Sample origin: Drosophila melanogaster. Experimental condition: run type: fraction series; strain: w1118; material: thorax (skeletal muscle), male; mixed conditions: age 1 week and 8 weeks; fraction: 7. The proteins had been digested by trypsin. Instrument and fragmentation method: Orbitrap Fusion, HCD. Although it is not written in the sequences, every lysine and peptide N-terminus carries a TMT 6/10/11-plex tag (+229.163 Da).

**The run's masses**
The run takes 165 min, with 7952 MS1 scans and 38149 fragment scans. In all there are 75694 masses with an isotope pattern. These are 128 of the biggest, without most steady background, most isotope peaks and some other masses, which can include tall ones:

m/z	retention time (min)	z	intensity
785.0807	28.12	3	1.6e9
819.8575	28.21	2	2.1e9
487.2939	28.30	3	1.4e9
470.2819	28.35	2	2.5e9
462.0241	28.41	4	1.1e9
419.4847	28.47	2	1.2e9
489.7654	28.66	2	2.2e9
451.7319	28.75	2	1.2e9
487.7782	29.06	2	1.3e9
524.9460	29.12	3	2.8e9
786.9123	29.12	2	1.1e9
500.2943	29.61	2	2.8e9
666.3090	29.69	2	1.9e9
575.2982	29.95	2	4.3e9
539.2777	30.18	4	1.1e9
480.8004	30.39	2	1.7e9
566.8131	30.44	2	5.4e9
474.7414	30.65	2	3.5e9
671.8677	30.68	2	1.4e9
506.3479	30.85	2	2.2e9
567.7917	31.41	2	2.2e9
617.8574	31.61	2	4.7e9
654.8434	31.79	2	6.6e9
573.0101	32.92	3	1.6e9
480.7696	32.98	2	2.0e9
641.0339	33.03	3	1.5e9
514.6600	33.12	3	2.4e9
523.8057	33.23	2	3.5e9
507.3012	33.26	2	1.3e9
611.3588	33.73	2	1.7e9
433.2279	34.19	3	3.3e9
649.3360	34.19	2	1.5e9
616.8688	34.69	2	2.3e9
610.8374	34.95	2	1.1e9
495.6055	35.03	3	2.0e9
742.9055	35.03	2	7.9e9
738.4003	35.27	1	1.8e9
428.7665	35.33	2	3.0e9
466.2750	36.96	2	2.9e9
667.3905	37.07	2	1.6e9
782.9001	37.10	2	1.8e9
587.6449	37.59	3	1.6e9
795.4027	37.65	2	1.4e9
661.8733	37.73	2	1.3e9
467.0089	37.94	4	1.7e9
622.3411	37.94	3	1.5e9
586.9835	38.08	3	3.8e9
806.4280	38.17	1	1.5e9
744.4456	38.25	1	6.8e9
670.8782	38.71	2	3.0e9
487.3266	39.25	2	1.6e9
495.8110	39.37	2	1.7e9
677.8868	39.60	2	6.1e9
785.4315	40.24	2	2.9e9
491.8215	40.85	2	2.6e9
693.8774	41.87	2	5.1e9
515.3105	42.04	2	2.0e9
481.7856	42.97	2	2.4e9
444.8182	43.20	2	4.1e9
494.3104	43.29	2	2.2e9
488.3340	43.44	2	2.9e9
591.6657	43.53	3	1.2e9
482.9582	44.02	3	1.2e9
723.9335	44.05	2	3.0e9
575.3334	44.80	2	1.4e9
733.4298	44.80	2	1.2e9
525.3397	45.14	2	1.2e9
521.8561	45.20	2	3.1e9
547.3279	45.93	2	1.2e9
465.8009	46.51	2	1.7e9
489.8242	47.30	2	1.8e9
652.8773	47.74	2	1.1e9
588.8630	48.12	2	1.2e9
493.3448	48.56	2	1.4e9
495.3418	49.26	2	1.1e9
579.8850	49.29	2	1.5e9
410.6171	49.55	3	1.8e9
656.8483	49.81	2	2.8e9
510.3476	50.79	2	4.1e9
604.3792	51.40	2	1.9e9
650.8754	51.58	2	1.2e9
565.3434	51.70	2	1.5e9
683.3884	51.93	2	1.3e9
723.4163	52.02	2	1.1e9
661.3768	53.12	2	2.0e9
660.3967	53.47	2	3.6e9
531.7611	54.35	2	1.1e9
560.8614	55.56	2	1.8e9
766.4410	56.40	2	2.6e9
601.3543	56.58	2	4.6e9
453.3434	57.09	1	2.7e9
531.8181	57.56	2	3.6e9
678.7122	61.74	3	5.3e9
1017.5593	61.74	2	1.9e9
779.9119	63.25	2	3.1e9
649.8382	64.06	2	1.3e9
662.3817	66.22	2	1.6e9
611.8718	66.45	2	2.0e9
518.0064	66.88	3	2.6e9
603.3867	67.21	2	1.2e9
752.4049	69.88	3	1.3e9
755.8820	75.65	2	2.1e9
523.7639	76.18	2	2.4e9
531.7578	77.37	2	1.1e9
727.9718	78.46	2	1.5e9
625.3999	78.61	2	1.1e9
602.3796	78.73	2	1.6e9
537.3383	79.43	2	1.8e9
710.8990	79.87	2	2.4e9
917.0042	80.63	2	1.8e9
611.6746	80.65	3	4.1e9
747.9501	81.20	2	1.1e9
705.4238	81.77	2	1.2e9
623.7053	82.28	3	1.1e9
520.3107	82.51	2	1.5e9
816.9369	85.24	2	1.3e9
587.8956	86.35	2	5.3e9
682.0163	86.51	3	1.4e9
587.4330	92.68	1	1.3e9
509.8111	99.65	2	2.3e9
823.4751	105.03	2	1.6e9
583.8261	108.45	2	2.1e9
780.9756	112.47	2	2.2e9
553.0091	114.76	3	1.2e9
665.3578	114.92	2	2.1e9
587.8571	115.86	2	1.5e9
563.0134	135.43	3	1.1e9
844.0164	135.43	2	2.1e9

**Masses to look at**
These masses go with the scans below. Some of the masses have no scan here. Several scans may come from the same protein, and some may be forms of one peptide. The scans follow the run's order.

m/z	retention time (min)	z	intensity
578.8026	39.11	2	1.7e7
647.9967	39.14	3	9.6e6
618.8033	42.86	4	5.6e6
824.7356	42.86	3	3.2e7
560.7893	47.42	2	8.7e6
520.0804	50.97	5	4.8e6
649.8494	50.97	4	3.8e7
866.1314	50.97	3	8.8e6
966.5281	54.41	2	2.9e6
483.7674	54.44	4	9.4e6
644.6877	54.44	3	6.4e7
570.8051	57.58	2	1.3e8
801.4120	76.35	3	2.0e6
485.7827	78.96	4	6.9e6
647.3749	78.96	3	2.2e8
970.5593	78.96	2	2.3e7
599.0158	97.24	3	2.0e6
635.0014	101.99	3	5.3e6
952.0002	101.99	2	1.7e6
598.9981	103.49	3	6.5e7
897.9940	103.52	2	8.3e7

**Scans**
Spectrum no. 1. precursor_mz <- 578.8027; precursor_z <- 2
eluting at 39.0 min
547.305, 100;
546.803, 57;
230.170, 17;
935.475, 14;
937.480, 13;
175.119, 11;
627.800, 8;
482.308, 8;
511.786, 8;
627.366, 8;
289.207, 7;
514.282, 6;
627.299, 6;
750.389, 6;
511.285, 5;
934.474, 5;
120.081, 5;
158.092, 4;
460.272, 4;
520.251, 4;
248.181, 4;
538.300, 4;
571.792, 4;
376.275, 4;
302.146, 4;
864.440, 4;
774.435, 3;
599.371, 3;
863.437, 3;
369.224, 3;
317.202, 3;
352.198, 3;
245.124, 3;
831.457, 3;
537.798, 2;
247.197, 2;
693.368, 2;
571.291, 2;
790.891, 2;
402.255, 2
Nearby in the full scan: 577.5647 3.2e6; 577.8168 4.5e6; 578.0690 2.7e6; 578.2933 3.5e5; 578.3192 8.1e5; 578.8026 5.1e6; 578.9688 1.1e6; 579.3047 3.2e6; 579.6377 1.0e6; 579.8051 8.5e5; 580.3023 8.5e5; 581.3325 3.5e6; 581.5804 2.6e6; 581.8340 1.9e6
Top candidate: SM[Oxidation]NLFGSR
Chance of being right: 90%
Protein: V-type proton ATPase subunit a (Vha100-2, Q9VE75)
Annotation: [(120.081, "imm(F)"), (158.092, "y1-NH3"), (175.119, "y1"), (230.170, "tag ion"), (245.124, "y2-NH3"), (289.207, "a1"), (302.146, "y3-NH3"), (317.202, "b1"), (514.282, "b3-CH4SO"), (546.803, "precursor-CH4SO++"), (627.366, "b4-CH4SO"), (693.368, "y6"), (774.435, "b5-CH4SO"), (831.457, "b6-CH4SO")]

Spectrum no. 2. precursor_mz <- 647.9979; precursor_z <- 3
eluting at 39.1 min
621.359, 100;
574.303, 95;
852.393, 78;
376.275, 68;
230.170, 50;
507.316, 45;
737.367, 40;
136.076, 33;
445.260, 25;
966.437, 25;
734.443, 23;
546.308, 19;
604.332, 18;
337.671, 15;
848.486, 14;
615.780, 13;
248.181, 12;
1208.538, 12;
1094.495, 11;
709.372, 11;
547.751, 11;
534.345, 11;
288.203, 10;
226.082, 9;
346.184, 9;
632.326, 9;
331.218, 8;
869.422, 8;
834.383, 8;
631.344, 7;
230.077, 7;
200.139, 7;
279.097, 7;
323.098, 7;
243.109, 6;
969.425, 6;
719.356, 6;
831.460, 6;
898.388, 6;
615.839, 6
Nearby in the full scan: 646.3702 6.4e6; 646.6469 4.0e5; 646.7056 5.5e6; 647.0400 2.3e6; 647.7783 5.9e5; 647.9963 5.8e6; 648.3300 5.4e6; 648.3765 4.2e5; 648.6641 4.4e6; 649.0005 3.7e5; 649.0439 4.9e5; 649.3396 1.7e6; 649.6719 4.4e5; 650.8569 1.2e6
Top candidate: TNEYDNQNINMK
Chance of being right: 99%
Protein: Uncharacterized protein, isoform A (anon-EST:fe2A9, Q59DP4)
Annotation: [(136.076, "imm(Y)"), (230.077, "internal DN"), (230.170, "tag ion"), (243.109, "internal NQ"), (279.097, "internal YD"), (331.218, "b1"), (376.275, "y1"), (445.260, "b2"), (507.316, "y2"), (546.308, "a3"), (574.303, "b3"), (604.332, "y3-NH3"), (621.359, "y3"), (709.372, "a4"), (719.356, "b4-H2O"), (734.443, "y4"), (737.367, "b4"), (831.460, "y5-NH3"), (834.383, "b5-H2O"), (848.486, "y5"), (852.393, "b5"), (966.437, "b6"), (1094.495, "b7"), (1208.538, "b8")]

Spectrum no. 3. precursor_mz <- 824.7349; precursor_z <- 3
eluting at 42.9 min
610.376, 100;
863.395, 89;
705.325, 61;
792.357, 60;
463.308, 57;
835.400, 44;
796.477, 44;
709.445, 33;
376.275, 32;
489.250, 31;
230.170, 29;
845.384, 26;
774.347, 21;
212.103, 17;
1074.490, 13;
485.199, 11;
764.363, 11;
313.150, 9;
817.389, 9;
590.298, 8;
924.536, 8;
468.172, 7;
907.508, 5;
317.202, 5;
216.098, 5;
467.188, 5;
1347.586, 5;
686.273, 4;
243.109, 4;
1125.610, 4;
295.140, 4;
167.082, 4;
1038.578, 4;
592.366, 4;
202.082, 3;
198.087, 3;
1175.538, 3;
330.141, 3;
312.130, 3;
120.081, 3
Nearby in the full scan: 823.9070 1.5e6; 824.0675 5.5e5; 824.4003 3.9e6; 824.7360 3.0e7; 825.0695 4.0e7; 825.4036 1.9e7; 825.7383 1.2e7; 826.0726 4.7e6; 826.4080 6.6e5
Top candidate: SGDTDSAPNTGDSNQSVFSK
Chance of being right: 99%
Protein: Oxidation resistance protein 1 (mtd, A0A0B4K620)
Annotation: [(120.081, "imm(F)"), (198.087, "internal NT-H2O"), (202.082, "internal SN"), (212.103, "internal PN"), (216.098, "internal NT"), (230.170, "tag ion"), (243.109, "internal NQ"), (295.140, "internal PNT-H2O"), (312.130, "internal SNQ-H2O"), (313.150, "internal PNT"), (317.202, "b1"), (330.141, "internal SNQ"), (376.275, "y1"), (463.308, "y2"), (485.199, "internal PNTGD"), (489.250, "b3"), (590.298, "b4"), (592.366, "y3-H2O"), (610.376, "y3"), (705.325, "b5"), (709.445, "y4"), (764.363, "a6"), (774.347, "b6-H2O"), (792.357, "b6"), (796.477, "y5"), (835.400, "a7"), (845.384, "b7-H2O"), (863.395, "b7"), (907.508, "y6-NH3"), (924.536, "y6"), (1038.578, "y7"), (1074.490, "b9"), (1125.610, "y8"), (1175.538, "b10"), (1347.586, "b12")]

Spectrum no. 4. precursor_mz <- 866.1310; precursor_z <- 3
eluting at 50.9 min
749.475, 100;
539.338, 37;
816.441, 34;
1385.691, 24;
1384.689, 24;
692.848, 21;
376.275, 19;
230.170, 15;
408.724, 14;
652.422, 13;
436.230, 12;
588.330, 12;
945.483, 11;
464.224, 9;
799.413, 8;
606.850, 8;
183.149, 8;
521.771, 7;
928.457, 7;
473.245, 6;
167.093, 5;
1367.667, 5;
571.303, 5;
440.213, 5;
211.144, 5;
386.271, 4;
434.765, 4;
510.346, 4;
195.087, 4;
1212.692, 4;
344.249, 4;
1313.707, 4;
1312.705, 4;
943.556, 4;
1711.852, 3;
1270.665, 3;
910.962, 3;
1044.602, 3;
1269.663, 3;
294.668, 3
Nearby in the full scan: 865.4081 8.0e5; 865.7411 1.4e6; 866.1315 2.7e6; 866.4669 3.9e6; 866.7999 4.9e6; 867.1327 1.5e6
Top candidate: RSDLDEPLNDPATGHPIYK
Chance of being right: 99%
Protein: V-type proton ATPase subunit a (Vha100-2, Q9VE75)
Annotation: [(167.093, "internal GH-CO"), (183.149, "internal PL-CO"), (195.087, "internal GH"), (211.144, "internal PL"), (230.170, "tag ion"), (294.668, "b3++"), (376.275, "y1"), (386.271, "b1"), (408.724, "b5++"), (440.213, "internal PLND"), (464.224, "internal PATGH"), (473.245, "b6++"), (521.771, "b7++"), (539.338, "y2"), (571.303, "b3-NH3"), (588.330, "b3"), (606.850, "y9++"), (652.422, "y3"), (692.848, "b10++"), (749.475, "y4"), (799.413, "b5-NH3"), (816.441, "b5"), (928.457, "b6-NH3"), (943.556, "y6"), (945.483, "b6"), (1044.602, "y7"), (1212.692, "y9"), (1269.663, "b9"), (1270.665, "b9 isotope"), (1367.667, "b10-NH3"), (1384.689, "b10"), (1385.691, "b10 isotope")]

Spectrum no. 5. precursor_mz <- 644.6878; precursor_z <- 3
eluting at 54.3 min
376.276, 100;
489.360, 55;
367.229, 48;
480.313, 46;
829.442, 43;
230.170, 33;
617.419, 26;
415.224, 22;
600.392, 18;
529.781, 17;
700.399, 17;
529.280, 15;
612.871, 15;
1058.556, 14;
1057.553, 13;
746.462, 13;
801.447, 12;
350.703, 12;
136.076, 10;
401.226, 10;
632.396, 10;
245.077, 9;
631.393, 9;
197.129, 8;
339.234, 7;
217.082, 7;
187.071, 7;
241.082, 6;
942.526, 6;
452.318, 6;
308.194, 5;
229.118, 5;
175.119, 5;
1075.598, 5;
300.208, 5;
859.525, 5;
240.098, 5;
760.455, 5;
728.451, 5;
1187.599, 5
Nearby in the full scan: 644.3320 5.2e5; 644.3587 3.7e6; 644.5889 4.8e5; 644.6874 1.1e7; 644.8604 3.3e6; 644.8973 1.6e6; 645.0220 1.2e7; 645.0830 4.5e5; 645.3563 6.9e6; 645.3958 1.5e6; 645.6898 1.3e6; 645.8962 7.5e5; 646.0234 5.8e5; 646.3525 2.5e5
Top candidate: HLYGELDEEQIK
Chance of being right: 99%
Protein: Oxidation resistance protein 1 (mtd, A0A0B4K620)
Annotation: [(136.076, "imm(Y)"), (187.071, "internal GE"), (217.082, "internal DE-CO"), (229.118, "internal LD"), (230.170, "tag ion"), (245.077, "internal DE"), (339.234, "a1"), (350.703, "b4++"), (367.229, "b1"), (376.276, "y1"), (415.224, "b5++"), (452.318, "a2"), (480.313, "b2"), (489.360, "y2"), (529.280, "b7++"), (529.781, "b7++ isotope"), (600.392, "y3-NH3"), (617.419, "y3"), (700.399, "b4"), (728.451, "y4-H2O"), (746.462, "y4"), (801.447, "a5"), (829.442, "b5"), (942.526, "b6"), (1057.553, "b7"), (1058.556, "b7 isotope")]

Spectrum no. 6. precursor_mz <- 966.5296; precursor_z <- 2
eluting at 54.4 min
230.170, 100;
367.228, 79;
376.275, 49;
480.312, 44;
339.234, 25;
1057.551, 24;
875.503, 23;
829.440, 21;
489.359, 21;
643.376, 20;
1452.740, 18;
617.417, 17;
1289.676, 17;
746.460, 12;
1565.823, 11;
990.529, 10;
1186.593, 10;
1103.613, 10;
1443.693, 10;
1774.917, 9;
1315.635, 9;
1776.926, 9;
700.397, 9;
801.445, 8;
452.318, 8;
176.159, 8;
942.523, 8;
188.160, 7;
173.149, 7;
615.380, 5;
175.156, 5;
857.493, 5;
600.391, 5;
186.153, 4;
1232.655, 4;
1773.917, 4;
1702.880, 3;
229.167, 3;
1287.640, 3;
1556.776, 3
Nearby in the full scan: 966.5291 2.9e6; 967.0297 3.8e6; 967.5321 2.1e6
The same neutral mass as scan 5, in a different charge state and at about the same time. Recurring here: that scan's b4, b5, b6, b7, y1, y2, y3 and y4.
Top candidate: HLYGELDEEQIK
Chance of being right: 99%
Protein: Oxidation resistance protein 1 (mtd, A0A0B4K620)
Annotation: [(230.170, "tag ion"), (339.234, "a1"), (367.228, "b1"), (376.275, "y1"), (452.318, "a2"), (480.312, "b2"), (489.359, "y2"), (600.391, "y3-NH3"), (615.380, "a3"), (617.417, "y3"), (643.376, "b3"), (700.397, "b4"), (746.460, "y4"), (801.445, "a5"), (829.440, "b5"), (857.493, "y5-H2O"), (875.503, "y5"), (942.523, "b6"), (990.529, "y6"), (1057.551, "b7"), (1103.613, "y7"), (1186.593, "b8"), (1232.655, "y8"), (1287.640, "a9"), (1289.676, "y9"), (1315.635, "b9"), (1443.693, "b10"), (1452.740, "y10"), (1556.776, "b11"), (1565.823, "y11")]

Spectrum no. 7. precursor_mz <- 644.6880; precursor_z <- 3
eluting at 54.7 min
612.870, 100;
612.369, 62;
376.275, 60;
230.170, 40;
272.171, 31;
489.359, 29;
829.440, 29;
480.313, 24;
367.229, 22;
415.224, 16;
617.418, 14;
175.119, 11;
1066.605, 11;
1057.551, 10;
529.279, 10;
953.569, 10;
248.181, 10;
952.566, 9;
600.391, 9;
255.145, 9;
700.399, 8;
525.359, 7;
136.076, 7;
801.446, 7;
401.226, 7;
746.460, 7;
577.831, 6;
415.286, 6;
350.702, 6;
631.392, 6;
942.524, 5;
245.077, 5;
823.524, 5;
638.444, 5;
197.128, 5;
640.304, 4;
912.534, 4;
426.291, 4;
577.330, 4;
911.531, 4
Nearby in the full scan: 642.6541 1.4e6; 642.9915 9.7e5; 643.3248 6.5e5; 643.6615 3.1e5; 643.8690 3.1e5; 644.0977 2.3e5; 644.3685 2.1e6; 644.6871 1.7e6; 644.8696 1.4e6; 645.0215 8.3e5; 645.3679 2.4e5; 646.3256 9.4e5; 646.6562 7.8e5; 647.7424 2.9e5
Same precursor as scan 5 and at about the same time. Shared peaks include that scan's b5++, b6, b7, b7++, y1, y2, y3 and y4.
Top candidate: HLYGELDEEQIK
Chance of being right: 99%
Protein: Oxidation resistance protein 1 (mtd, A0A0B4K620)
Annotation: [(136.076, "imm(Y)"), (230.170, "tag ion"), (245.077, "internal DE"), (350.702, "b4++"), (367.229, "b1"), (376.275, "y1"), (415.224, "b5++"), (480.313, "b2"), (489.359, "y2"), (529.279, "b7++"), (600.391, "y3-NH3"), (617.418, "y3"), (700.399, "b4"), (746.460, "y4"), (801.446, "a5"), (829.440, "b5"), (942.524, "b6"), (1057.551, "b7")]

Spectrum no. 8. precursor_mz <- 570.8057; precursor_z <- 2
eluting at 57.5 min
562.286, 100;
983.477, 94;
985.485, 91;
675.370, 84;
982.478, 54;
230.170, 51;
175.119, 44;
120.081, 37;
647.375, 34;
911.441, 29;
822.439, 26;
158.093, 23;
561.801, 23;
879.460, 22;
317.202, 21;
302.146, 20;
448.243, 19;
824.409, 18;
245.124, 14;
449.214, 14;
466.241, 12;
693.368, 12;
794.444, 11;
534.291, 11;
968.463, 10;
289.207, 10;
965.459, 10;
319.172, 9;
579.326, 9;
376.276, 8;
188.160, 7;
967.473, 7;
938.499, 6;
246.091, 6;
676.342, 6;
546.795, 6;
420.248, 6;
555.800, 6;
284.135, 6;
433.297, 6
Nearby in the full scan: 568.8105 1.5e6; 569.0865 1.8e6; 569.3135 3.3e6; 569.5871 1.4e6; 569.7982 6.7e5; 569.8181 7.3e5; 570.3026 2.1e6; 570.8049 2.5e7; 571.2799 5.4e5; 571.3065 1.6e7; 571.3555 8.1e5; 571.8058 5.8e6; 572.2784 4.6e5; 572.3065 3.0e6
Relative to scan 1, the neutral mass is about 15.99 Da lighter. Shared peaks include that scan's b1, y1 and y6.
Top candidate: SMNLFGSR
Chance of being right: 99%
Protein: V-type proton ATPase subunit a (Vha100-2, Q9VE75)
Annotation: [(120.081, "imm(F)"), (158.093, "y1-NH3"), (175.119, "y1"), (230.170, "tag ion"), (245.124, "y2-NH3"), (246.091, "internal MN"), (289.207, "a1"), (302.146, "y3-NH3"), (317.202, "b1"), (319.172, "y3"), (420.248, "a2"), (448.243, "b2"), (449.214, "y4-NH3"), (466.241, "y4"), (534.291, "a3"), (561.801, "precursor-H2O++"), (562.286, "b3"), (579.326, "y5"), (647.375, "a4"), (675.370, "b4"), (676.342, "y6-NH3"), (693.368, "y6"), (794.444, "a5"), (822.439, "b5"), (824.409, "y7"), (879.460, "b6")]

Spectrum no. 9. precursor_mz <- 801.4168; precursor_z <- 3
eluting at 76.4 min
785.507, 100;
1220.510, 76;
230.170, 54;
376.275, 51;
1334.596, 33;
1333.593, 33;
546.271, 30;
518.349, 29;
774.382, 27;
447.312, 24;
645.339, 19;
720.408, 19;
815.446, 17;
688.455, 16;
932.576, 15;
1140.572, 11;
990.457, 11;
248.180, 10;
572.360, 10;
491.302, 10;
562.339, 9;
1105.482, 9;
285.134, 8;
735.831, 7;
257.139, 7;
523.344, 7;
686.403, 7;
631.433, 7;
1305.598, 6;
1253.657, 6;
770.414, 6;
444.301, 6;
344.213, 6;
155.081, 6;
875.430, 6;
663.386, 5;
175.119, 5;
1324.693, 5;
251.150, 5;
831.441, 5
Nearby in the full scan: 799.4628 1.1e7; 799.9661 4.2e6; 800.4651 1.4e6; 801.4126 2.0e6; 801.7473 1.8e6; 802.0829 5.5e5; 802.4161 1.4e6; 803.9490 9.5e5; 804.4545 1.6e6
Top candidate: NSDVETDDDLHFPGIAAK
Chance of being right: 99%
Protein: Cation-transporting ATPase (anne, A8DZ26)
Annotation: [(155.081, "internal PG"), (230.170, "tag ion"), (251.150, "internal LH"), (257.139, "internal HF-CO"), (285.134, "internal HF"), (344.213, "b1"), (376.275, "y1"), (447.312, "y2"), (518.349, "y3"), (546.271, "b3"), (631.433, "y4"), (645.339, "b4"), (688.455, "y5"), (735.831, "b11++"), (774.382, "b5"), (785.507, "y6"), (875.430, "b6"), (932.576, "y7"), (990.457, "b7"), (1105.482, "b8"), (1220.510, "b9"), (1305.598, "a10"), (1333.593, "b10"), (1334.596, "b10 isotope")]

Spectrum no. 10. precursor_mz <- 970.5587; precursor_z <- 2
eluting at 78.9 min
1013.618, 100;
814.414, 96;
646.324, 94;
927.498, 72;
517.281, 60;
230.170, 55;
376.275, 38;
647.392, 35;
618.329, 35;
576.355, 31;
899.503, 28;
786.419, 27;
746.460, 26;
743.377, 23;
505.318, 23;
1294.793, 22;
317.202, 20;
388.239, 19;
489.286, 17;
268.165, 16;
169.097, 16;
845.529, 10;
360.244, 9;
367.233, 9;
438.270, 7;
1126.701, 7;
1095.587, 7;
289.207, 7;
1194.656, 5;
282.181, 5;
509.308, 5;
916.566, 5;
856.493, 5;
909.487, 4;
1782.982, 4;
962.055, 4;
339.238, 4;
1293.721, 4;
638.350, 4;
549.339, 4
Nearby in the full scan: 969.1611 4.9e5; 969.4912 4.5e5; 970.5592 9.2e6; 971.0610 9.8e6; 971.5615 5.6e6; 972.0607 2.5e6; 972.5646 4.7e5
Top candidate: SAEEPAIPAVVAAEK
Chance of being right: 99%
Protein: Protein bangles and beads (bnb, P29746)
Annotation: [(169.097, "internal PA"), (230.170, "tag ion"), (268.165, "internal PAV"), (282.181, "internal PAI"), (289.207, "a1"), (317.202, "b1"), (360.244, "a2"), (367.233, "internal PAVV"), (376.275, "y1"), (388.239, "b2"), (438.270, "internal PAVVA"), (489.286, "a3"), (505.318, "y2"), (509.308, "internal PAVVAA"), (517.281, "b3"), (549.339, "internal PAIPAV"), (576.355, "y3"), (618.329, "a4"), (646.324, "b4"), (647.392, "y4"), (743.377, "b5"), (746.460, "y5"), (786.419, "a6"), (814.414, "b6"), (845.529, "y6"), (899.503, "a7"), (909.487, "b7-H2O"), (916.566, "y7"), (927.498, "b7"), (1013.618, "y8"), (1095.587, "b9"), (1126.701, "y9"), (1194.656, "b10"), (1293.721, "b11"), (1294.793, "y11")]

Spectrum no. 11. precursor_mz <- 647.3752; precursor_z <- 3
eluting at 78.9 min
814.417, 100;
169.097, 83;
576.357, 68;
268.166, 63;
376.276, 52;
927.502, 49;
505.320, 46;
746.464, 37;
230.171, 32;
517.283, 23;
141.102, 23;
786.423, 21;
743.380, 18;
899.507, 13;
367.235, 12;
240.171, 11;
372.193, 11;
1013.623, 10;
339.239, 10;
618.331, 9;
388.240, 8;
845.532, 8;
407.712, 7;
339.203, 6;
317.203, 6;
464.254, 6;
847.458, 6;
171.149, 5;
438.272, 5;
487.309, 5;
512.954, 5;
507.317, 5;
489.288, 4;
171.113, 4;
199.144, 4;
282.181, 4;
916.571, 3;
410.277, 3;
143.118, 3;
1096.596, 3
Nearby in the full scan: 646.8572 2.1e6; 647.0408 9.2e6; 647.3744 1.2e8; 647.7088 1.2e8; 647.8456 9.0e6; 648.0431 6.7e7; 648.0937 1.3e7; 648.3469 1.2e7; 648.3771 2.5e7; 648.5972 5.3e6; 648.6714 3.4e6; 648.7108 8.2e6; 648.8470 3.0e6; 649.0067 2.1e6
The same neutral mass as scan 10, in a different charge state and at about the same time. Shared peaks include that scan's b7, y1, y2, y3, y5, y6, y7 and y8.
Top candidate: SAEEPAIPAVVAAEK
Chance of being right: 99%
Protein: Protein bangles and beads (bnb, P29746)
Annotation: [(141.102, "internal PA-CO"), (143.118, "internal AV-CO"), (169.097, "internal PA"), (171.113, "internal AV"), (171.149, "internal VV-CO"), (199.144, "internal VV"), (230.171, "tag ion"), (268.166, "internal PAV"), (282.181, "internal PAI"), (317.203, "b1"), (367.235, "internal PAVV"), (376.276, "y1"), (388.240, "b2"), (438.272, "internal PAVVA"), (487.309, "y2-H2O"), (489.288, "a3"), (505.320, "y2"), (507.317, "y8++"), (517.283, "b3"), (576.357, "y3"), (743.380, "b5"), (746.464, "y5"), (786.423, "a6"), (814.417, "b6"), (845.532, "y6"), (899.507, "a7"), (916.571, "y7"), (927.502, "b7"), (1013.623, "y8")]

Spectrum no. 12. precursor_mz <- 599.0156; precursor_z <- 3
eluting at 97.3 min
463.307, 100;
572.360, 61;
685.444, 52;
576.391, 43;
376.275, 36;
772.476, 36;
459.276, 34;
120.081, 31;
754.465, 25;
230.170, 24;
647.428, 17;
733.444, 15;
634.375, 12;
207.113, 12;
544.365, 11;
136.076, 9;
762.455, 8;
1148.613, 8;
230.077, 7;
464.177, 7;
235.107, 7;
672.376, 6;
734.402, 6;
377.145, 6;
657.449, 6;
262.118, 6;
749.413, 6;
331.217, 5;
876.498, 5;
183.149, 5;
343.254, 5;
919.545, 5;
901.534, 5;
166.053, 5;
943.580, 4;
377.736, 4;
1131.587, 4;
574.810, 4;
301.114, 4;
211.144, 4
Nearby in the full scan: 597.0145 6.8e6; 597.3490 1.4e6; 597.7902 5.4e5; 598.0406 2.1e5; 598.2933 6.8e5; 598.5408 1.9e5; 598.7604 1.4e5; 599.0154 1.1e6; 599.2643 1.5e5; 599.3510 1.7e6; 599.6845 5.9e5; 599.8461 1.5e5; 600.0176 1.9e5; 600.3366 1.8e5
Top candidate: TQLLSFNDALSK
Chance of being right: 99%
Protein: Protein brunelleschi (brun, Q9VIL0)
Annotation: [(120.081, "imm(F)"), (207.113, "internal SF-CO"), (230.077, "internal ND"), (230.170, "tag ion"), (235.107, "internal SF"), (262.118, "internal FN"), (301.114, "internal NDA"), (331.217, "b1"), (376.275, "y1"), (377.145, "internal FND"), (459.276, "b2"), (463.307, "y2"), (464.177, "internal SFND"), (544.365, "a3"), (572.360, "b3"), (576.391, "y3"), (647.428, "y4"), (657.449, "a4"), (685.444, "b4"), (754.465, "b5-H2O"), (762.455, "y5"), (772.476, "b5"), (876.498, "y6"), (901.534, "b6-H2O"), (919.545, "b6"), (1131.587, "b8-NH3"), (1148.613, "b8")]

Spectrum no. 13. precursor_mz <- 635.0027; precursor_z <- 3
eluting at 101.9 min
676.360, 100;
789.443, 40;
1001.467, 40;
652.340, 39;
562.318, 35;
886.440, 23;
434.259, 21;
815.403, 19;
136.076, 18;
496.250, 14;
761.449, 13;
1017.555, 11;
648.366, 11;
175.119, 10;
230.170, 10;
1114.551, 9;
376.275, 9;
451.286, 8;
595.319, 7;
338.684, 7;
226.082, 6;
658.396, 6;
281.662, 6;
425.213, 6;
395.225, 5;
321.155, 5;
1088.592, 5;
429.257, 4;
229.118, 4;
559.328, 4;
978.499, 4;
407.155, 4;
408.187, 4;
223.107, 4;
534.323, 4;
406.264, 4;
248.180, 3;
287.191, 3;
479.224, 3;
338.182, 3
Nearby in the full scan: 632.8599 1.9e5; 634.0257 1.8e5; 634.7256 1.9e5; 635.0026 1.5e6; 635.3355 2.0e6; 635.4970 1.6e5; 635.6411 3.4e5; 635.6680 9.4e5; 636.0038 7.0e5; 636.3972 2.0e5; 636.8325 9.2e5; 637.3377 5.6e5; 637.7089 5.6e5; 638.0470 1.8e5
Top candidate: GFQNLIDAYGVASYR
Chance of being right: 99%
Protein: V-type proton ATPase subunit a (Vha100-2, Q9VE75)
Annotation: [(136.076, "imm(Y)"), (175.119, "y1"), (229.118, "internal ID"), (230.170, "tag ion"), (287.191, "b1"), (321.155, "y2-NH3"), (338.182, "y2"), (406.264, "a2"), (407.155, "internal DAYG"), (408.187, "y3-NH3"), (425.213, "y3"), (434.259, "b2"), (479.224, "y4-NH3"), (496.250, "y4"), (534.323, "a3"), (562.318, "b3"), (595.319, "y5"), (648.366, "a4"), (652.340, "y6"), (676.360, "b4"), (761.449, "a5"), (789.443, "b5"), (815.403, "y7"), (886.440, "y8"), (1001.467, "y9"), (1017.555, "b7"), (1088.592, "b8"), (1114.551, "y10")]

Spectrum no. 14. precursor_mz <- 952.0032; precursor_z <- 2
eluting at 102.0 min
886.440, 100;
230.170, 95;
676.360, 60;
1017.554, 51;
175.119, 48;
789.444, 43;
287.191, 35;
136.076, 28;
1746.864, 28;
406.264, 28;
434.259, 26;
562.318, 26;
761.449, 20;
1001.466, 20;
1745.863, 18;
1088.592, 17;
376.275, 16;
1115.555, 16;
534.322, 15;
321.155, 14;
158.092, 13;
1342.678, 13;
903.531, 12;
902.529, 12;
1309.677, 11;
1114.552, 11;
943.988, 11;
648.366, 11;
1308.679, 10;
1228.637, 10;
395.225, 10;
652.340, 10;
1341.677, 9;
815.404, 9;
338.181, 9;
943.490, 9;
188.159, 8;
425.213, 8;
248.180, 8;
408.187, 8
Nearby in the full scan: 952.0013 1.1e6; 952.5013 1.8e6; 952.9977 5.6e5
Same neutral mass as scan 13, at another charge and at about the same time. Recurring here: scan 13's y1, y2, y3, y6, y7, y8, y9 and y10.
Top candidate: GFQNLIDAYGVASYR
Chance of being right: 99%
Protein: V-type proton ATPase subunit a (Vha100-2, Q9VE75)
Annotation: [(136.076, "imm(Y)"), (158.092, "y1-NH3"), (175.119, "y1"), (230.170, "tag ion"), (287.191, "b1"), (321.155, "y2-NH3"), (338.181, "y2"), (406.264, "a2"), (408.187, "y3-NH3"), (425.213, "y3"), (434.259, "b2"), (534.322, "a3"), (562.318, "b3"), (648.366, "a4"), (652.340, "y6"), (676.360, "b4"), (761.449, "a5"), (789.444, "b5"), (815.404, "y7"), (886.440, "y8"), (902.529, "b6"), (903.531, "b6 isotope"), (943.490, "precursor-NH3++"), (943.988, "precursor-NH3++ isotope"), (1001.466, "y9"), (1017.554, "b7"), (1088.592, "b8"), (1114.552, "y10"), (1308.679, "b10"), (1309.677, "b10 isotope"), (1341.677, "y12"), (1342.678, "y12 isotope")]

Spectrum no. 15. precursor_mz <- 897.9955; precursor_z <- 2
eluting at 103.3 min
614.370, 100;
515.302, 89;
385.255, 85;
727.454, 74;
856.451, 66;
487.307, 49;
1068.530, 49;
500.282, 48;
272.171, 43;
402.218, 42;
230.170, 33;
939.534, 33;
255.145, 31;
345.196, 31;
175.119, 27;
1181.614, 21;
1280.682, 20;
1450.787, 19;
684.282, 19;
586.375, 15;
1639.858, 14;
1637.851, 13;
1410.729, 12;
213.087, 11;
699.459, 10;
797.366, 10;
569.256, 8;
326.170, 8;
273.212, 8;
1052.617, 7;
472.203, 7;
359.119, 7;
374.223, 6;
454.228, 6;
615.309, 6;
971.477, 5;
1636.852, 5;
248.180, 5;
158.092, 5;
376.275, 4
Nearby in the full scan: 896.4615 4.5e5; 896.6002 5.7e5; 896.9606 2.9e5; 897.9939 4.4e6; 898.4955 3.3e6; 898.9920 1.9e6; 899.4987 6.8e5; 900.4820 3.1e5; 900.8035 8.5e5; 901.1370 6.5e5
Top candidate: DGIVLPDIQDDIPR
Chance of being right: 99%
Protein: V-type proton ATPase subunit a (Vha100-2, Q9VE75)
Annotation: [(158.092, "y1-NH3"), (175.119, "y1"), (213.087, "internal PD"), (230.170, "tag ion"), (255.145, "y2-NH3"), (272.171, "y2"), (326.170, "internal LPD"), (345.196, "b1"), (359.119, "internal QDD"), (374.223, "a2"), (385.255, "y3"), (402.218, "b2"), (454.228, "internal PDIQ"), (472.203, "internal DIQD"), (487.307, "a3"), (500.282, "y4"), (515.302, "b3"), (569.256, "internal PDIQD"), (586.375, "a4"), (614.370, "b4"), (615.309, "y5"), (684.282, "internal PDIQDD"), (699.459, "a5"), (727.454, "b5"), (856.451, "y7"), (939.534, "b7"), (971.477, "y8"), (1052.617, "b8"), (1068.530, "y9"), (1181.614, "y10"), (1280.682, "y11"), (1410.729, "b11"), (1450.787, "y13")]

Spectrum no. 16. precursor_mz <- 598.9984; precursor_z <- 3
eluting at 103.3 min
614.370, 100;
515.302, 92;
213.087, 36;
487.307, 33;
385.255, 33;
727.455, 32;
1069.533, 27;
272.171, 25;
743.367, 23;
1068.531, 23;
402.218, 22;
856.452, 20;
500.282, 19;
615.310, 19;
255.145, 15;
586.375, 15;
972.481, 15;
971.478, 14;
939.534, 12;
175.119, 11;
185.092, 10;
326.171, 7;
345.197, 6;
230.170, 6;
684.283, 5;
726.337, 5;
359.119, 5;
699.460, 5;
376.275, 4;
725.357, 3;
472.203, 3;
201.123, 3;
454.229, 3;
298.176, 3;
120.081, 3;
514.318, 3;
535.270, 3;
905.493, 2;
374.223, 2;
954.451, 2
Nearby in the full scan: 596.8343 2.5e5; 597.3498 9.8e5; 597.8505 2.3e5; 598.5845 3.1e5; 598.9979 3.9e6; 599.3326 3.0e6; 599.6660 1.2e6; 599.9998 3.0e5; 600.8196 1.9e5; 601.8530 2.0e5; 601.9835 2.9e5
Same neutral mass as scan 15, at another charge and at about the same time. The peaks in common include that scan's y1, y2, y3, y4, y5, y7, y8 and y9.
Top candidate: DGIVLPDIQDDIPR
Chance of being right: 99%
Protein: V-type proton ATPase subunit a (Vha100-2, Q9VE75)
Annotation: [(175.119, "y1"), (185.092, "internal PD-CO"), (213.087, "internal PD"), (230.170, "tag ion"), (255.145, "y2-NH3"), (272.171, "y2"), (326.171, "internal LPD"), (345.197, "b1"), (359.119, "internal QDD"), (374.223, "a2"), (385.255, "y3"), (402.218, "b2"), (454.229, "internal PDIQ"), (472.203, "internal DIQD"), (487.307, "a3"), (500.282, "y4"), (515.302, "b3"), (586.375, "a4"), (614.370, "b4"), (615.310, "y5"), (684.283, "internal PDIQDD"), (699.460, "a5"), (725.357, "y6-H2O"), (726.337, "y6-NH3"), (727.455, "b5"), (743.367, "y6"), (856.452, "y7"), (939.534, "b7"), (954.451, "y8-NH3"), (971.478, "y8"), (972.481, "y8 isotope"), (1068.531, "y9"), (1069.533, "y9 isotope")]

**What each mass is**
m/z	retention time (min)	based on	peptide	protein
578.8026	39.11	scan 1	SM[Oxidation]NLFGSR	Vha100-2
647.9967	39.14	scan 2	TNEYDNQNINMK	anon-EST:fe2A9
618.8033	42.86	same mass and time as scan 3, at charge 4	SGDTDSAPNTGDSNQSVFSK	mtd
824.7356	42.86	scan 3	SGDTDSAPNTGDSNQSVFSK	mtd
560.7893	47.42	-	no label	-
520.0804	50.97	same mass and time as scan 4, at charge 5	RSDLDEPLNDPATGHPIYK	Vha100-2
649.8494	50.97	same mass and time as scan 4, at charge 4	RSDLDEPLNDPATGHPIYK	Vha100-2
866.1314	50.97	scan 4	RSDLDEPLNDPATGHPIYK	Vha100-2
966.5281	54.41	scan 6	HLYGELDEEQIK	mtd
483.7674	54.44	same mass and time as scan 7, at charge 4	HLYGELDEEQIK	mtd
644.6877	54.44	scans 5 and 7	HLYGELDEEQIK	mtd
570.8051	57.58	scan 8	SMNLFGSR	Vha100-2
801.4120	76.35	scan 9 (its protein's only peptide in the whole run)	NSDVETDDDLHFPGIAAK	anne (rests on one peptide)
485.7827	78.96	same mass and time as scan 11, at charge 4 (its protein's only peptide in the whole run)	SAEEPAIPAVVAAEK	bnb (rests on one peptide)
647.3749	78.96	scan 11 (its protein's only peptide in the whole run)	SAEEPAIPAVVAAEK	bnb (rests on one peptide)
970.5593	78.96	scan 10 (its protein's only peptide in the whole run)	SAEEPAIPAVVAAEK	bnb (rests on one peptide)
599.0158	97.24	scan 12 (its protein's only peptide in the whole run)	TQLLSFNDALSK	brun (rests on one peptide)
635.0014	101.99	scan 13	GFQNLIDAYGVASYR	Vha100-2
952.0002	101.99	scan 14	GFQNLIDAYGVASYR	Vha100-2
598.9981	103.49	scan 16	DGIVLPDIQDDIPR	Vha100-2
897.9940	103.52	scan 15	DGIVLPDIQDDIPR	Vha100-2

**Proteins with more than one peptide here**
- Scans 1, 4, 8, 13, 14, 15 and 16: 4 peptides of V-type proton ATPase subunit a (Vha100-2, Q9VE75). These scans cover residues 75-88, 199-217, 373-387 and 471-478 of its 834 residues.
- Scans 3, 5, 6 and 7: 2 peptides of Oxidation resistance protein 1 (mtd, A0A0B4K620). These scans cover residues 880-899 and 1066-1077 of its 1344 residues.